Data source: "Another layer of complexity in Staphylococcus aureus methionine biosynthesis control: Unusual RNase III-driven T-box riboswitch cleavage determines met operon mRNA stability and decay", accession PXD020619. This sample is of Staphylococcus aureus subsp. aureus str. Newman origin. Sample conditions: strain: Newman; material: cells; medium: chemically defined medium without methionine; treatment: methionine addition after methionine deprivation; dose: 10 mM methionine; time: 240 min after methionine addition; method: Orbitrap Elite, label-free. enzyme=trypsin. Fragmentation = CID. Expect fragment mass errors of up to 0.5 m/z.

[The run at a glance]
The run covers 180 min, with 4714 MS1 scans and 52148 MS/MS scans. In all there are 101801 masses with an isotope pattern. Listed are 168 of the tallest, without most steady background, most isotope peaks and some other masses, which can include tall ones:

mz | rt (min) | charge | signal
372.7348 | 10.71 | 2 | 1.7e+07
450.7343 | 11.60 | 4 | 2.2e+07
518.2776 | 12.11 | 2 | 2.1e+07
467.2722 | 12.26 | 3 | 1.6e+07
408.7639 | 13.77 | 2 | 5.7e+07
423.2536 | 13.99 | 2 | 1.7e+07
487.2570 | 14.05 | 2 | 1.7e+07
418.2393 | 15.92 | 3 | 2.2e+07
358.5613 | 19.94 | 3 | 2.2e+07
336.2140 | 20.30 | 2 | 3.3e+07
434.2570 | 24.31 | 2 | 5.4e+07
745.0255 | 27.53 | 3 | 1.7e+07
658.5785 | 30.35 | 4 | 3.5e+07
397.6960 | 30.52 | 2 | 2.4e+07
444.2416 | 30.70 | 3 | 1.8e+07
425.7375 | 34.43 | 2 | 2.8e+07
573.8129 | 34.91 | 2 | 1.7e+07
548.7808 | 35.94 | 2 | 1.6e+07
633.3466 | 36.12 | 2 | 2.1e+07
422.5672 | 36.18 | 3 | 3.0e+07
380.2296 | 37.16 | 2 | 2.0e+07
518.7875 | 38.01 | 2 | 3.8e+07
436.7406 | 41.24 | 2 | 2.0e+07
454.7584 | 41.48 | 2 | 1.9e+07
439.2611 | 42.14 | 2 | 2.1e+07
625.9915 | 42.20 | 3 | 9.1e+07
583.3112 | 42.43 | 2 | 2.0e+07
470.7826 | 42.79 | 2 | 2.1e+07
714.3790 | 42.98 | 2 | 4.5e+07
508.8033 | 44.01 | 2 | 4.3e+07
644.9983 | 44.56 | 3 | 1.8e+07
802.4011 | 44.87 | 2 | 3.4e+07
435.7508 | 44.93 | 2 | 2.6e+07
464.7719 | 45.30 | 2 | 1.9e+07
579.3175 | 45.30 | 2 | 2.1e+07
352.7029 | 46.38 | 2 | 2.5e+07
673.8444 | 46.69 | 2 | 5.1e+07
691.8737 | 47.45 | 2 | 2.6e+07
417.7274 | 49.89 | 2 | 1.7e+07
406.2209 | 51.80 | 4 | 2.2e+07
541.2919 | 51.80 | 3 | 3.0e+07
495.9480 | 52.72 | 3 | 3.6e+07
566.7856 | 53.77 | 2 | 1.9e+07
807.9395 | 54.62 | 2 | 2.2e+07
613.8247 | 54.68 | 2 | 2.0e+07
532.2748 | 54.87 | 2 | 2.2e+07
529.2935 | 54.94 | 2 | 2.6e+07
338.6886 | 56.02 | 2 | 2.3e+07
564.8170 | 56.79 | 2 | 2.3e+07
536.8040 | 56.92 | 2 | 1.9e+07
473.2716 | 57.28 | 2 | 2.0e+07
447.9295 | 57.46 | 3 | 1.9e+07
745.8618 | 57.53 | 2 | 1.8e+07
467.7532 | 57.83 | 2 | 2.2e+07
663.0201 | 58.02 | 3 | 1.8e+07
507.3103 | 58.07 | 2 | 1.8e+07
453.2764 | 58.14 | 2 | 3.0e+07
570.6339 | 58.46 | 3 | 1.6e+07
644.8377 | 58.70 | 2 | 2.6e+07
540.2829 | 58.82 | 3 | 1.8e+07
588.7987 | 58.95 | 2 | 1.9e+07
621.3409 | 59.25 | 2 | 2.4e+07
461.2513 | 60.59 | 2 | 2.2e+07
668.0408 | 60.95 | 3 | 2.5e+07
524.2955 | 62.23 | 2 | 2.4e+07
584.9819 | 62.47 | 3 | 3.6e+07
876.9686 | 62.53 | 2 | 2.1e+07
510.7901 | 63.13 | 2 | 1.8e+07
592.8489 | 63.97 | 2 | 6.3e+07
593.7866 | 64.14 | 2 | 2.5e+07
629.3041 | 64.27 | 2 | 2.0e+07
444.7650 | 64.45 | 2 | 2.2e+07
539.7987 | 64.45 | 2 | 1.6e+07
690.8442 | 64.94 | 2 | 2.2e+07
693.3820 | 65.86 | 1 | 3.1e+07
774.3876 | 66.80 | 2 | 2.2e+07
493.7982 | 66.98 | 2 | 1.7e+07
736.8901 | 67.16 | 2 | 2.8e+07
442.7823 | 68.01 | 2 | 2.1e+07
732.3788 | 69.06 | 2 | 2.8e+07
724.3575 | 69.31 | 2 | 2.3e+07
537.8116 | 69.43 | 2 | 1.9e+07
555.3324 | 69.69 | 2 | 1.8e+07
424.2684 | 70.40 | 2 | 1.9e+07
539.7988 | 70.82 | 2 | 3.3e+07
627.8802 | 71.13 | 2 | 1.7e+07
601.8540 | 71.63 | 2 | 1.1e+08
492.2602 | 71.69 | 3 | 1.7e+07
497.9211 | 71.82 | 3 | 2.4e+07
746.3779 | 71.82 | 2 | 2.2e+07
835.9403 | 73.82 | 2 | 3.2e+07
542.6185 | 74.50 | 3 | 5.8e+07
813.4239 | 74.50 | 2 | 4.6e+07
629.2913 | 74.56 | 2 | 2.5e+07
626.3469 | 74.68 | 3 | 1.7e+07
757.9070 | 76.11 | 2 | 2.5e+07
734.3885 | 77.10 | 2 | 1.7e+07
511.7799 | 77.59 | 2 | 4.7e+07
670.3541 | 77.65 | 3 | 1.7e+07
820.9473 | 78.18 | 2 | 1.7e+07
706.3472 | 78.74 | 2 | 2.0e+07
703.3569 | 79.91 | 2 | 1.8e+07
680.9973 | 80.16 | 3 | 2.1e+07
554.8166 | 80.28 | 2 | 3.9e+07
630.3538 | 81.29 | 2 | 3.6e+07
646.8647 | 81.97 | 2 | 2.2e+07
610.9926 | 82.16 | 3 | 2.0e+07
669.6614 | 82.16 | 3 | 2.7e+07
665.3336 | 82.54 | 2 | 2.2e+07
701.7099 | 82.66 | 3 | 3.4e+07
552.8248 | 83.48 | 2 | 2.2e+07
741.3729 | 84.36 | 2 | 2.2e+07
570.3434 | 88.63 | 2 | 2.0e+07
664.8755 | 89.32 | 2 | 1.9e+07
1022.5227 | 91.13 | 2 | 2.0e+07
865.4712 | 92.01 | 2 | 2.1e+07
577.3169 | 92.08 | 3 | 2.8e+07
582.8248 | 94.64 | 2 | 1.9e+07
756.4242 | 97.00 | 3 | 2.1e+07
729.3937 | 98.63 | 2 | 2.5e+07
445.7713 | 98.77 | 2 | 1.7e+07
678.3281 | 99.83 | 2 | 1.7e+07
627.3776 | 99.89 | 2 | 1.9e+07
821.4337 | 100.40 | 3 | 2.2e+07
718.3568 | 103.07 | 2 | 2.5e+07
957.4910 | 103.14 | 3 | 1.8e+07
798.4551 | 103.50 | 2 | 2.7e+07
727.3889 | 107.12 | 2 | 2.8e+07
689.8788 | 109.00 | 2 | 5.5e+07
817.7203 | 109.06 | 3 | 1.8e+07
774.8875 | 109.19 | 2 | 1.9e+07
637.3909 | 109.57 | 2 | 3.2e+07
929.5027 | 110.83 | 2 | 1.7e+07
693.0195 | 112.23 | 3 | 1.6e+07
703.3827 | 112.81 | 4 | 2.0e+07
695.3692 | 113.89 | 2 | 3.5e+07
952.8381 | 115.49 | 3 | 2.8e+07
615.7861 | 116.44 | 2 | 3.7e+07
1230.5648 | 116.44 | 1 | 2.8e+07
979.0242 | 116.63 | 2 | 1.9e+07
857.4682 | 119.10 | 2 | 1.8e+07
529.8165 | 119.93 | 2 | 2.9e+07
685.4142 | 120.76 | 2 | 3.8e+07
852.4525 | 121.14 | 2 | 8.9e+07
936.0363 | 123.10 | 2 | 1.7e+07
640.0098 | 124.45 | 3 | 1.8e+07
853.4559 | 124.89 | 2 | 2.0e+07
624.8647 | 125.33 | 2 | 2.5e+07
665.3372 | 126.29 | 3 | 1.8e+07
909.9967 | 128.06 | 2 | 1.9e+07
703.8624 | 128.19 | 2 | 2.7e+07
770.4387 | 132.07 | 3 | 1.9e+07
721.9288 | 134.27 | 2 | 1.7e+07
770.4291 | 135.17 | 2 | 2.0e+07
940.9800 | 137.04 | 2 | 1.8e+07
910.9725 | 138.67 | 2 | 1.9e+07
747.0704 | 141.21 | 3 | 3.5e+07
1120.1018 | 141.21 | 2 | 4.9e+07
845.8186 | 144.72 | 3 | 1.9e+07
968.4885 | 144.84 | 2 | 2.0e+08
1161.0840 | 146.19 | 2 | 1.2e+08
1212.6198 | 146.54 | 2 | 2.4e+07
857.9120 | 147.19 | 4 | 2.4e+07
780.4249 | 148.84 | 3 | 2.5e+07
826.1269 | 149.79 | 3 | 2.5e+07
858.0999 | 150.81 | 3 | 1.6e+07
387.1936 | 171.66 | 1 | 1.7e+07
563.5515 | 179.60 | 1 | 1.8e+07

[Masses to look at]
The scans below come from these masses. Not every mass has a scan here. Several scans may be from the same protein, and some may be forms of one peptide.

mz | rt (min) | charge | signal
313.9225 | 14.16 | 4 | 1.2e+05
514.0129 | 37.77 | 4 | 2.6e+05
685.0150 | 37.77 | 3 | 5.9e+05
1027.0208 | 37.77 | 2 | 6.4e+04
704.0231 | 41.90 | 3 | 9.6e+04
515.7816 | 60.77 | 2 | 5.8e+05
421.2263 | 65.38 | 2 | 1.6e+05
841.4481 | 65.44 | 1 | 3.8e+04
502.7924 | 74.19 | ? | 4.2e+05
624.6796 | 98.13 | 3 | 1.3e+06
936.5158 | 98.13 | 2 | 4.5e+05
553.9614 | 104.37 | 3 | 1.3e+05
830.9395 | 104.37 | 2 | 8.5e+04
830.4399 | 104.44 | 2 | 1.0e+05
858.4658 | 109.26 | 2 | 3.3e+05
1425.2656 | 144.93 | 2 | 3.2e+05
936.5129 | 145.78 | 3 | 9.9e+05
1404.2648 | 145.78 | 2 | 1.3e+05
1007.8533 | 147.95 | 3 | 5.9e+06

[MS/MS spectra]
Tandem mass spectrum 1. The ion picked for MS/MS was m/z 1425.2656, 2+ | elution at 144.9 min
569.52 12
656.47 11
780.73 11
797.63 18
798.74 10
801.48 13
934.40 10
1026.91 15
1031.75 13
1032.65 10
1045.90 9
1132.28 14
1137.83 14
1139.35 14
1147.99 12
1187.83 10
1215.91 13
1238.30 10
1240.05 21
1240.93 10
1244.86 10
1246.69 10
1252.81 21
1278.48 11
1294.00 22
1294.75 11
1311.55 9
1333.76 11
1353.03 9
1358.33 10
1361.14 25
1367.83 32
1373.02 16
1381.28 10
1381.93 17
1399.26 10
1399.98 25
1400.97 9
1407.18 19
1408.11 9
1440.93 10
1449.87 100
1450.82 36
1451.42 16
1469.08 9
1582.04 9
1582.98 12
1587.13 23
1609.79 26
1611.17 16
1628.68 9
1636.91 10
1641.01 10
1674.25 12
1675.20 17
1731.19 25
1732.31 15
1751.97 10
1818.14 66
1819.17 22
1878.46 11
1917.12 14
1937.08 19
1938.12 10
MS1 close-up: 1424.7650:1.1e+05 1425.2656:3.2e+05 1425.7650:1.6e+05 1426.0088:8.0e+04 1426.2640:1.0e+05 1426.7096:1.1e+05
Peak identities: 569.52 is y5, 797.63 is y7, 1240.05 is y11, 1353.03 is y12, 1449.87 is y13, 1587.13 is y14, 1674.25 is y15, 1731.19 is y16, 1818.14 is y17, 1917.12 is y18, 1031.75 is b10, 1609.79 is b16, 1937.08 is b19, 798.74 is y7 M+1, 1032.65 is b10 M+1, 1240.93 is y11 M+1, 1450.82 is y13 M+1, 1732.31 is y16 M+1, 1819.17 is y17 M+1, 1938.12 is b19 M+1
Likeliest peptide: DLESMGISVVSGSHPLTLLDNNPIIVK isolated at M+1 [85%]
Source protein: UDP-N-acetylmuramoylalanine--D-glutamate ligase (murD, A6QG83)

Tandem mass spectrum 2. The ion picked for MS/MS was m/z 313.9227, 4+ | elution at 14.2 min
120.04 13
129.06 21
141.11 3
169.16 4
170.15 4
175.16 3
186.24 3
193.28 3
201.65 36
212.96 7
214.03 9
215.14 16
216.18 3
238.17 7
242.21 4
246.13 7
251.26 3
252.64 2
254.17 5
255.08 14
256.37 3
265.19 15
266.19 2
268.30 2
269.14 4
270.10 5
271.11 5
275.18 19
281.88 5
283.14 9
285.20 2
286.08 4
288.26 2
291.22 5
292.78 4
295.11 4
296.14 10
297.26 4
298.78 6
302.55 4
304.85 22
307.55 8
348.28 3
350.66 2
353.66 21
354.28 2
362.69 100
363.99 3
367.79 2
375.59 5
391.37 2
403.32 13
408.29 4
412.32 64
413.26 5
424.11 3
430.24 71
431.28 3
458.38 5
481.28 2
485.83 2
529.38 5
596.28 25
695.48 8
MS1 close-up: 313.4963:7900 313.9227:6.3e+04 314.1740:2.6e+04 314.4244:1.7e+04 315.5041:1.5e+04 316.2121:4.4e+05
Peak identities: nothing assigned
Likeliest peptide: no peptide assigned

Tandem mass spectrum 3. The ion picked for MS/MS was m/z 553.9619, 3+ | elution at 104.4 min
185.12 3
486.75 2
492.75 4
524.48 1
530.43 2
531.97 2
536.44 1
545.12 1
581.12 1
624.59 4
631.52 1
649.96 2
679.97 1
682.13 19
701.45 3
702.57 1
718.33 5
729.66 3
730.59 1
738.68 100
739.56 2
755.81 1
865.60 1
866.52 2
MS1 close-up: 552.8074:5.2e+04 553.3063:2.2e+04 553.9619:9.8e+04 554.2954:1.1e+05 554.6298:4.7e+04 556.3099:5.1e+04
Peak identities: 624.59 is y11++, 682.13 is y12++, 738.68 is y13++, 492.75 is y13+++, 185.12 is b2, 729.66 is y13-H2O++
Likeliest peptide: AIIDSLTTFSGIEHR [90%]
Source protein: UDP-N-acetylmuramoylalanine--D-glutamate ligase (murD, A6QG83)

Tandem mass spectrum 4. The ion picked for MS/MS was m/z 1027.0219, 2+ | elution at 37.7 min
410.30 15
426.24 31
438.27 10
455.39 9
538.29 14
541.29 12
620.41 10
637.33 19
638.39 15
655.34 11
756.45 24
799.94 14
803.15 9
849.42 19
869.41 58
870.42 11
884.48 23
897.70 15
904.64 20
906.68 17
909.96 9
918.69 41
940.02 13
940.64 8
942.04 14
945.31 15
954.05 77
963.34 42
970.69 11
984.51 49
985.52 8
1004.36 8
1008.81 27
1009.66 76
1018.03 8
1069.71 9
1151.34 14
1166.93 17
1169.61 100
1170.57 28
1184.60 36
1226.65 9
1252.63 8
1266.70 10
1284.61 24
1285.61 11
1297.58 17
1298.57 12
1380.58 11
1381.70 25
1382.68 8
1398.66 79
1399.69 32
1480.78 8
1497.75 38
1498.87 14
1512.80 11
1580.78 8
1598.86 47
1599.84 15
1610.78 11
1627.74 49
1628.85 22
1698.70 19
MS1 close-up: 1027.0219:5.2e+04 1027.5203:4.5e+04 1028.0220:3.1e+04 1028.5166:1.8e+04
Peak identities: 426.24 is y4, 541.29 is y5, 756.45 is y7, 869.41 is y8, 984.51 is y9, 1169.61 is y11, 1284.61 is y12, 1398.66 is y13, 1497.75 is y14, 1598.86 is y15, 799.94 is y15++, 849.42 is y16++, 906.68 is y17++, 942.04 is y18++, 970.69 is y19++, 455.39 is b5, 655.34 is b7, 884.48 is b9, 1069.71 is b11, 1184.60 is b12, 1297.58 is b13, 1512.80 is b15, 1627.74 is b16, 1698.70 is b17, 918.69 is b18++, 954.05 is b19++, 1480.78 is y14-NH3, 1580.78 is y15-H2O, 438.27 is b5-NH3, 538.29 is b6-H2O, 637.33 is b7-H2O, 1610.78 is b16-NH3, 1018.03 is p-H2O++, 870.42 is y8 M+1, 985.52 is y9 M+1, 1170.57 is y11 M+1, 1285.61 is y12 M+1, 1298.57 is b13 M+1, 1399.69 is y13 M+1, 1498.87 is y14 M+1, 1599.84 is y15 M+1, 1628.85 is b16 M+1
Likeliest peptide: LGANVTVNDGKDLSQDAHAK [99%]
Source protein: UDP-N-acetylmuramoylalanine--D-glutamate ligase (murD, A6QG83)

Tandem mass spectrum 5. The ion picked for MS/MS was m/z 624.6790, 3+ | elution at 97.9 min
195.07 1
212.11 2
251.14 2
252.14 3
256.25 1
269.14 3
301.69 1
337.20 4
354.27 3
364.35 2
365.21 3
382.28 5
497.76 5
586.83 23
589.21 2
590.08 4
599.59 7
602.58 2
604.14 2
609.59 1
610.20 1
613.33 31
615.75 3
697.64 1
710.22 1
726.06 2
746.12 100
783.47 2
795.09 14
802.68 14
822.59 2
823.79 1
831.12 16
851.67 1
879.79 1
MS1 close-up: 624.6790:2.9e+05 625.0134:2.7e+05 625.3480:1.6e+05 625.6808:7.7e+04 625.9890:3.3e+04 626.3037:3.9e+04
Peak identities: 602.58 is y5, 615.75 is y11++, 746.12 is y13++, 497.76 is y13+++, 802.68 is y14++, 831.12 is y15++, 586.83 is y16+++, 269.14 is b3, 382.28 is b4, 252.14 is b3-NH3, 365.21 is b4-NH3, 354.27 is a4
Likeliest peptide: NPGIPYTVSIIDEAVKR [90%]
Source protein: UDP-N-acetylmuramoylalanine--D-glutamate ligase (murD, A6QG83)

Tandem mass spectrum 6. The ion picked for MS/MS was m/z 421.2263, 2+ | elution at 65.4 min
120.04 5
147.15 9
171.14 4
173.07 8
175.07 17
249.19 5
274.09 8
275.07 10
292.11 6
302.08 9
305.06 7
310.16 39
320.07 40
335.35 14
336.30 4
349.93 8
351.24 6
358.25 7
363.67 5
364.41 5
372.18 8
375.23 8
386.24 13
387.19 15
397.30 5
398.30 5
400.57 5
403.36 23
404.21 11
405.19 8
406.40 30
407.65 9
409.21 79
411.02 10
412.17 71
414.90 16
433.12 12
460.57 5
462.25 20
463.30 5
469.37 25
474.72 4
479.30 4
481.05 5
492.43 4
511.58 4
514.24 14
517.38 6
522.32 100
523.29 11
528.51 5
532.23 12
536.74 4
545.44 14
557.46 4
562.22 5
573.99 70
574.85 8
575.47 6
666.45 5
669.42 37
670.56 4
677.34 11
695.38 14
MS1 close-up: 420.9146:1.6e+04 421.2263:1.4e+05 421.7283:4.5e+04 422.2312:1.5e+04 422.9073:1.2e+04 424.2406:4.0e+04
Peak identities: 147.15 is y1, 310.16 is y2, 409.21 is y3, 522.32 is y4, 669.42 is y5, 335.35 is y5++, 363.67 is y6++, 173.07 is b2, 320.07 is b3, 433.12 is b4, 532.23 is b5, 695.38 is b6, 302.08 is b3-H2O, 514.24 is b5-H2O, 677.34 is b6-H2O, 412.17 is p-H2O++, 120.04 is immonium F, 523.29 is y4 M+1, 670.56 is y5 M+1
Likeliest peptide: DGFIVYK [99%]
Source protein: UDP-N-acetylmuramoylalanine--D-glutamate ligase (murD, A6QG83)

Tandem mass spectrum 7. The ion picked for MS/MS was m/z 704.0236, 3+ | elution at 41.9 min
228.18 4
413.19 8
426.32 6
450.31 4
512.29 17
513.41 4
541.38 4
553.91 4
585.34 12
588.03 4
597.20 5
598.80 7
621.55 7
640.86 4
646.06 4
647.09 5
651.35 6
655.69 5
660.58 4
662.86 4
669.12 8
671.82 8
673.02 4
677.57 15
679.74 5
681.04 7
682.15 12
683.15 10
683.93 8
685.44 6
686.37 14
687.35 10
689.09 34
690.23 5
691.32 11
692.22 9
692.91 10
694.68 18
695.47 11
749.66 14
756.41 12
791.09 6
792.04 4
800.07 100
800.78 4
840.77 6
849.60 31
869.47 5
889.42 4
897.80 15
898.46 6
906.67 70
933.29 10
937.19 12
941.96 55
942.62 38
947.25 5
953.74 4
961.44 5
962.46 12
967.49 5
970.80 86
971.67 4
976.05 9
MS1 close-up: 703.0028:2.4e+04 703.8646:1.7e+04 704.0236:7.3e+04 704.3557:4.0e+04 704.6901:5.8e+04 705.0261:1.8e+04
Relative to scan 4, the neutral mass is about 57.02 Da heavier. Shared peaks include scan 4's y5, y7, y8, y15++, y16++, y17++, y18++ and y19++. Shifted by that mass: scan 4's b5 to 512.29.
Peak identities: 426.32 is y4, 541.38 is y5, 756.41 is y7, 869.47 is y8, 749.66 is y14++, 800.07 is y15++, 849.60 is y16++, 906.67 is y17++, 941.96 is y18++, 970.80 is y19++, 228.18 is b2, 413.19 is b4, 512.29 is b5, 621.55 is b12++, 651.35 is y6-H2O, 967.49 is y9-NH3, 585.34 is y11++ or a6, 669.12 is b13-H2O++ or y6, 513.41 is b5 M+1
Likeliest peptide: [Carbamidomethyl]-LGANVTVNDGKDLSQDAHAK [85%]
Source protein: UDP-N-acetylmuramoylalanine--D-glutamate ligase (murD, A6QG83)

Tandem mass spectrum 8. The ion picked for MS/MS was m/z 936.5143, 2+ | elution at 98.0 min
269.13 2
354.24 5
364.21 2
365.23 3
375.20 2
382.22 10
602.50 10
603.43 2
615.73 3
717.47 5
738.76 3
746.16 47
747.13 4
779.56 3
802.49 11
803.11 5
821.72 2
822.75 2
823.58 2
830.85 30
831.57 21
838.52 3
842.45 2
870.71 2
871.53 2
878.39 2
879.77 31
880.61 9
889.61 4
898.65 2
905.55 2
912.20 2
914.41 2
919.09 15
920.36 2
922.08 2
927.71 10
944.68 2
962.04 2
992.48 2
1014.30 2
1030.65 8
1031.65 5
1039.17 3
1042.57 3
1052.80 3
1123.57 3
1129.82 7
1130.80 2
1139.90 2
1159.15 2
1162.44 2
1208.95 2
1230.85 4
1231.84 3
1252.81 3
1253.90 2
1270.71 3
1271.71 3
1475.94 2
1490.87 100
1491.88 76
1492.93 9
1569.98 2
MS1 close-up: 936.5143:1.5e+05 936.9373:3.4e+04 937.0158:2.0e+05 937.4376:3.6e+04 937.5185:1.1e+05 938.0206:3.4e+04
The same neutral mass as scan 5, in a different charge state and at about the same time. Shared peaks include that scan's b3, b4, y5, y13++ and y14++.
Peak identities: 602.50 is y5, 717.47 is y6, 1030.65 is y9, 1129.82 is y10, 1230.85 is y11, 1490.87 is y13, 746.16 is y13++, 802.49 is y14++, 879.77 is y16++, 269.13 is b3, 382.22 is b4, 842.45 is b8, 1042.57 is b10, 1270.71 is b12, 1569.98 is b15, 364.21 is b4-H2O, 365.23 is b4-NH3, 1252.81 is b12-H2O, 354.24 is a4, 830.85 is y15++ or y7, 927.71 is p-H2O++, 603.43 is y5 M+1, 1031.65 is y9 M+1, 1130.80 is y10 M+1, 1231.84 is y11 M+1, 1253.90 is b12-H2O M+1, 1271.71 is b12 M+1, 1491.88 is y13 M+1
Likeliest peptide: NPGIPYTVSIIDEAVKR [99%]
Source protein: UDP-N-acetylmuramoylalanine--D-glutamate ligase (murD, A6QG83)

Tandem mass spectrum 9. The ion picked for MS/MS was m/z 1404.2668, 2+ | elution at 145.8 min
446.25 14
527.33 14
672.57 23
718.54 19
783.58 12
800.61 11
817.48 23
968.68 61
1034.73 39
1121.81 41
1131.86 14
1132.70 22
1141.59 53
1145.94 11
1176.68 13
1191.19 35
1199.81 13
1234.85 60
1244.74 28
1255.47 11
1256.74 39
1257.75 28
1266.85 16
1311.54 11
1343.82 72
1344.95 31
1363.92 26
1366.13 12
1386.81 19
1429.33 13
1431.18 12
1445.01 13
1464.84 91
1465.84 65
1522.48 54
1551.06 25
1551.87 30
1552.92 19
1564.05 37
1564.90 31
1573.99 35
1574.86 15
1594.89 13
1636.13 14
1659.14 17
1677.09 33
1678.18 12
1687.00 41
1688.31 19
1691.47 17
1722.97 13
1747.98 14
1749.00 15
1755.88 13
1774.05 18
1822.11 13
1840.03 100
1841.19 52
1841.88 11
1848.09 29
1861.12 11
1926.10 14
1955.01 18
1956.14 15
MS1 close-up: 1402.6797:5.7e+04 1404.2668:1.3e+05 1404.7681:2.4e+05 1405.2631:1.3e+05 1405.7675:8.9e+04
Peak identities: 446.25 is y4, 672.57 is y6, 800.61 is y7, 1034.73 is y9, 1121.81 is y10, 1234.85 is y11, 1363.92 is y12, 1464.84 is y13, 1564.05 is y14, 1677.09 is y15, 1840.03 is y16, 1141.59 is y20++, 1255.47 is y22++, 527.33 is b5, 968.68 is b9, 1244.74 is b11, 1343.82 is b12, 1445.01 is b13, 1573.99 is b14, 1687.00 is b15, 1774.05 is b16, 1861.12 is b17, 1266.85 is b23++, 783.58 is y7-NH3, 1822.11 is y16-H2O, 1344.95 is b12 M+1, 1465.84 is y13 M+1, 1564.90 is y14 M+1, 1574.86 is b14 M+1, 1678.18 is y15 M+1, 1841.19 is y16 M+1
Likeliest peptide: VAQEVKPTDYLVTELSSFQLLGIEK [90%]
Source protein: UDP-N-acetylmuramoylalanine--D-glutamate ligase (murD, A6QG83)

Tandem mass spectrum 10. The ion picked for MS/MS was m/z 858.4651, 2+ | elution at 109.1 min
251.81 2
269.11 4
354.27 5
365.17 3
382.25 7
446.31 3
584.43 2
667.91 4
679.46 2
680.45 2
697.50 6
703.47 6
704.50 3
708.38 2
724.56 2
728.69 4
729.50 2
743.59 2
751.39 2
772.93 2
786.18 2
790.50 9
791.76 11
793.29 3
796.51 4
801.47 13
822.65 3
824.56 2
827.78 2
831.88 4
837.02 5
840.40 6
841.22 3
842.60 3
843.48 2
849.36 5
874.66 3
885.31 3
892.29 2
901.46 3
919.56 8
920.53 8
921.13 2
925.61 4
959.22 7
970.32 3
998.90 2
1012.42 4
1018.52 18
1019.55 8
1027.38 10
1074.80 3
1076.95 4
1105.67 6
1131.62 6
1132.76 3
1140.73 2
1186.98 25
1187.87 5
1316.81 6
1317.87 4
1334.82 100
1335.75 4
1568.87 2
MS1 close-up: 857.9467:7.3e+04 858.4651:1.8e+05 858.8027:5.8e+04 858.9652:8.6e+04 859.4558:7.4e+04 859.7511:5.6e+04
Compared with scan 8, the neutral mass is about 156.10 Da lighter. Recurring here: that scan's b3, b4 and b8. Moved by the same mass, divided by the ion's charge: scan 8's y5 to 446.31 (y4 here), y9 to 874.66 (y8 here), y11 to 1074.80 (y10 here), y13 to 1334.82 (y12 here), y13++ to 667.91 (y12++ here).
Peak identities: 446.31 is y4, 874.66 is y8, 1074.80 is y10, 1334.82 is y12, 667.91 is y12++, 724.56 is y13++, 801.47 is y15++, 269.11 is b3, 382.25 is b4, 743.59 is b7, 842.60 is b8, 1316.81 is y12-H2O, 365.17 is b4-NH3, 824.56 is b8-H2O, 354.27 is a4, 901.46 is a9, 843.48 is b8 M+1, 1317.87 is y12-H2O M+1, 1335.75 is y12 M+1
Likeliest peptide: NPGIPYTVSIIDEAVK [90%]
Source protein: UDP-N-acetylmuramoylalanine--D-glutamate ligase (murD, A6QG83)

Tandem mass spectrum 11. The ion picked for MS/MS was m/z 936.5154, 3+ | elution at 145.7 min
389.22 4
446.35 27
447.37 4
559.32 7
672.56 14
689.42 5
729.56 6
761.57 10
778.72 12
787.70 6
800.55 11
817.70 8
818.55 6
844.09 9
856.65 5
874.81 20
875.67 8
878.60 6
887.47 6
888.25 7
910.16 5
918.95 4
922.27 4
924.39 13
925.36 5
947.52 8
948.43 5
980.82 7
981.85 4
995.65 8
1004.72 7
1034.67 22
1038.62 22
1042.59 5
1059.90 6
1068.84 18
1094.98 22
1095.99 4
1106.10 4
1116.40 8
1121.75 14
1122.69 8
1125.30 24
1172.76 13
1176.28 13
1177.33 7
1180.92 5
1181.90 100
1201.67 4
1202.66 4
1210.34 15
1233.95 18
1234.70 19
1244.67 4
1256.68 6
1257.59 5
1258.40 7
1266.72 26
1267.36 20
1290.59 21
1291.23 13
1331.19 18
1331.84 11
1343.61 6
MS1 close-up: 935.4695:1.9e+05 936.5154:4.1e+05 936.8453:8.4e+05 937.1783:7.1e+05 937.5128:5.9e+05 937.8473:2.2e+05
Same neutral mass as scan 9, in a different charge state and at about the same time. Shared peaks include that scan's b11, b23++, y4, y7, y9, y10 and y11.
Peak identities: 389.22 is y3, 446.35 is y4, 559.32 is y5, 800.55 is y7, 947.52 is y8, 1034.67 is y9, 1121.75 is y10, 1234.70 is y11, 1244.67 is b11, 787.70 is b14++, 844.09 is b15++, 887.47 is b16++, 1004.72 is b18++, 1068.84 is b19++, 1125.30 is b20++, 1181.90 is b21++, 1210.34 is b22++, 1266.72 is b23++, 1331.19 is b24++, 778.72 is b14-H2O++, 878.60 is b16-H2O++, 995.65 is b18-H2O++, 1116.40 is b20-H2O++, 1172.76 is b21-H2O++, 672.56 is y6 or b12++, 447.37 is y4 M+1, 948.43 is y8 M+1, 1122.69 is y10 M+1
Likeliest peptide: VAQEVKPTDYLVTELSSFQLLGIEK [90%]
Source protein: UDP-N-acetylmuramoylalanine--D-glutamate ligase (murD, A6QG83)

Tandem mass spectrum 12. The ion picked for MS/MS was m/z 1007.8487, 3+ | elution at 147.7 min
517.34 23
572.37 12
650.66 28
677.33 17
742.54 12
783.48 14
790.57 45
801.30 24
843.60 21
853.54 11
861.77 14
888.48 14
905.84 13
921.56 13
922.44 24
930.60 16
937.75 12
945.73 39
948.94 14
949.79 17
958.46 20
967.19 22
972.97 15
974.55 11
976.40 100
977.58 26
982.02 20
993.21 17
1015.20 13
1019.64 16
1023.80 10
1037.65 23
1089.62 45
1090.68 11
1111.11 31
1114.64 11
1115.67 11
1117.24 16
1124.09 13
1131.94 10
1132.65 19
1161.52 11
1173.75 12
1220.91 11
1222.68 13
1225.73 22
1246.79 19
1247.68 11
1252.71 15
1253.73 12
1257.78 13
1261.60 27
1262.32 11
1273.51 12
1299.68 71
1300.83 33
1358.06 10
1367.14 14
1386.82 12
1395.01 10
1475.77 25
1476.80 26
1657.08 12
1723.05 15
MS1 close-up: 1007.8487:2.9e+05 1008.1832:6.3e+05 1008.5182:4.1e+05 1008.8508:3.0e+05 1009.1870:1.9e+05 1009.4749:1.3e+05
Peak identities: 517.34 is y5, 677.33 is y6, 790.57 is y7, 976.40 is y8, 1089.62 is y9, 1299.68 is y11, 650.66 is y11++, 888.48 is y15++, 945.73 is y16++, 1037.65 is y18++, 1111.11 is y19++, 1225.73 is y21++, 1261.60 is y22++, 1475.77 is y26++, 572.37 is b6, 801.30 is b8, 1019.64 is b10, 1132.65 is b11, 1246.79 is b12, 1723.05 is b16, 967.19 is b18++, 1023.80 is b19++, 1367.14 is b25++, 783.48 is b8-H2O, 930.60 is b9-H2O, 1114.64 is b11-H2O, 1115.67 is b11-NH3, 977.58 is y8 M+1, 1090.68 is y9 M+1, 1247.68 is b12 M+1, 1300.83 is y11 M+1
Likeliest peptide: ATNTLATQFALNSFNQPIIWLC[Carbamidomethyl]GGLDR [99%]
Source protein: UDP-N-acetylmuramoylalanine--D-glutamate ligase (murD, A6QG83)

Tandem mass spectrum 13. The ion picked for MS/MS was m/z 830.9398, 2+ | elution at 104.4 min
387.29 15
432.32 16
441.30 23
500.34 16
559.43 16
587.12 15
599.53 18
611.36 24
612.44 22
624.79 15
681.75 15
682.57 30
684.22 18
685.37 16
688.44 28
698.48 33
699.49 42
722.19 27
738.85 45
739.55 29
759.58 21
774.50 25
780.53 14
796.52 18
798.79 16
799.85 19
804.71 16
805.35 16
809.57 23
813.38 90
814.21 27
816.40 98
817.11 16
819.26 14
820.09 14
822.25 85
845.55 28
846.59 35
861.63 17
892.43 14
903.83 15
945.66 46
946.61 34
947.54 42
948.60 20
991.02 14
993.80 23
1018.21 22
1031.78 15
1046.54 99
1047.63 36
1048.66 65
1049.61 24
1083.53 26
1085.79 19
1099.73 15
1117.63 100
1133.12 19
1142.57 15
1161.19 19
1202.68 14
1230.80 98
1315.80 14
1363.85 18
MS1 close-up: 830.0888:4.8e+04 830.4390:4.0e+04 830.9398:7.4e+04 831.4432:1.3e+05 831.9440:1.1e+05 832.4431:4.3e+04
Peak identities: 441.30 is y3, 611.36 is y5, 698.48 is y6, 845.55 is y7, 946.61 is y8, 1047.63 is y9, 738.85 is y13++, 500.34 is b5
Likeliest peptide: AIIDSLTTFSGIEHR isolated at M+1 [99%]
Source protein: UDP-N-acetylmuramoylalanine--D-glutamate ligase (murD, A6QG83)

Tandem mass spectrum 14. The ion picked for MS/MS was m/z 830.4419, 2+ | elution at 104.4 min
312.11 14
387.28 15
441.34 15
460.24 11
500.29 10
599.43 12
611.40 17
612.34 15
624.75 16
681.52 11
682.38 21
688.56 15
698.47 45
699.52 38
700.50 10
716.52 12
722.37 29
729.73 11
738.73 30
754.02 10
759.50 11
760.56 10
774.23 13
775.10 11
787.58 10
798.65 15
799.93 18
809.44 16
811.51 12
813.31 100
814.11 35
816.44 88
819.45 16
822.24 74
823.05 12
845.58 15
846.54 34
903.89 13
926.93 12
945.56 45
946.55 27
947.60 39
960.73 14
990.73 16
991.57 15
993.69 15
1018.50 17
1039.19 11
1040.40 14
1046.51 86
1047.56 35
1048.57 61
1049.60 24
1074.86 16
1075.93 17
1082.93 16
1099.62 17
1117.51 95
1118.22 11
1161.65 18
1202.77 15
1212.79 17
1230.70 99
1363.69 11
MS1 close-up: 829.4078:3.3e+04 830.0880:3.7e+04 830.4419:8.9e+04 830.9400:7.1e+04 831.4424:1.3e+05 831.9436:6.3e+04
Peak identities: 312.11 is y2, 441.34 is y3, 611.40 is y5, 698.47 is y6, 845.58 is y7, 946.55 is y8, 1047.56 is y9, 738.73 is y13++, 500.29 is b5, 1230.70 is y11-NH3
Likeliest peptide: AIIDSLTTFSGIEHR [99%]
Source protein: UDP-N-acetylmuramoylalanine--D-glutamate ligase (murD, A6QG83)

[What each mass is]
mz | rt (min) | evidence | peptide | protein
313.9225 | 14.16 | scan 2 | no label | -
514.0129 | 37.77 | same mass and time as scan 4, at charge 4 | LGANVTVNDGKDLSQDAHAK | murD
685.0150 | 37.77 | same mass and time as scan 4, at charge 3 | LGANVTVNDGKDLSQDAHAK | murD
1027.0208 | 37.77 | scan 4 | LGANVTVNDGKDLSQDAHAK | murD
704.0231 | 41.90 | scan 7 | [Carbamidomethyl]-LGANVTVNDGKDLSQDAHAK | murD
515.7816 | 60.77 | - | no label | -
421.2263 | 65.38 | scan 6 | DGFIVYK | murD
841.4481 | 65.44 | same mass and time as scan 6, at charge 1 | DGFIVYK | murD
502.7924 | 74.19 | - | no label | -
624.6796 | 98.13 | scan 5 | NPGIPYTVSIIDEAVKR | murD
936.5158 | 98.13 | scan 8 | NPGIPYTVSIIDEAVKR | murD
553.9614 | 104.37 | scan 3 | AIIDSLTTFSGIEHR | murD
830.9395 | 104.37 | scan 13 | AIIDSLTTFSGIEHR isolated at M+1 | murD
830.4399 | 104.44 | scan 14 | AIIDSLTTFSGIEHR | murD
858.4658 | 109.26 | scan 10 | NPGIPYTVSIIDEAVK | murD
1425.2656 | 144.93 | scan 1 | DLESMGISVVSGSHPLTLLDNNPIIVK isolated at M+1 | murD
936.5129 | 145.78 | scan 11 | VAQEVKPTDYLVTELSSFQLLGIEK | murD
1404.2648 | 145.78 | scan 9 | VAQEVKPTDYLVTELSSFQLLGIEK | murD
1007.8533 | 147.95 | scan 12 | ATNTLATQFALNSFNQPIIWLC[Carbamidomethyl]GGLDR | murD

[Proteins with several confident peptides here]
- Scans 1, 3, 4, 5, 6, 7, 8, 9, 10, 11, 12, 13 and 14: 8 peptides of UDP-N-acetylmuramoylalanine--D-glutamate ligase (murD, A6QG83). These scans cover residues 31-94, 153-177, 254-260, 297-311 and 329-355 of its 449 residues.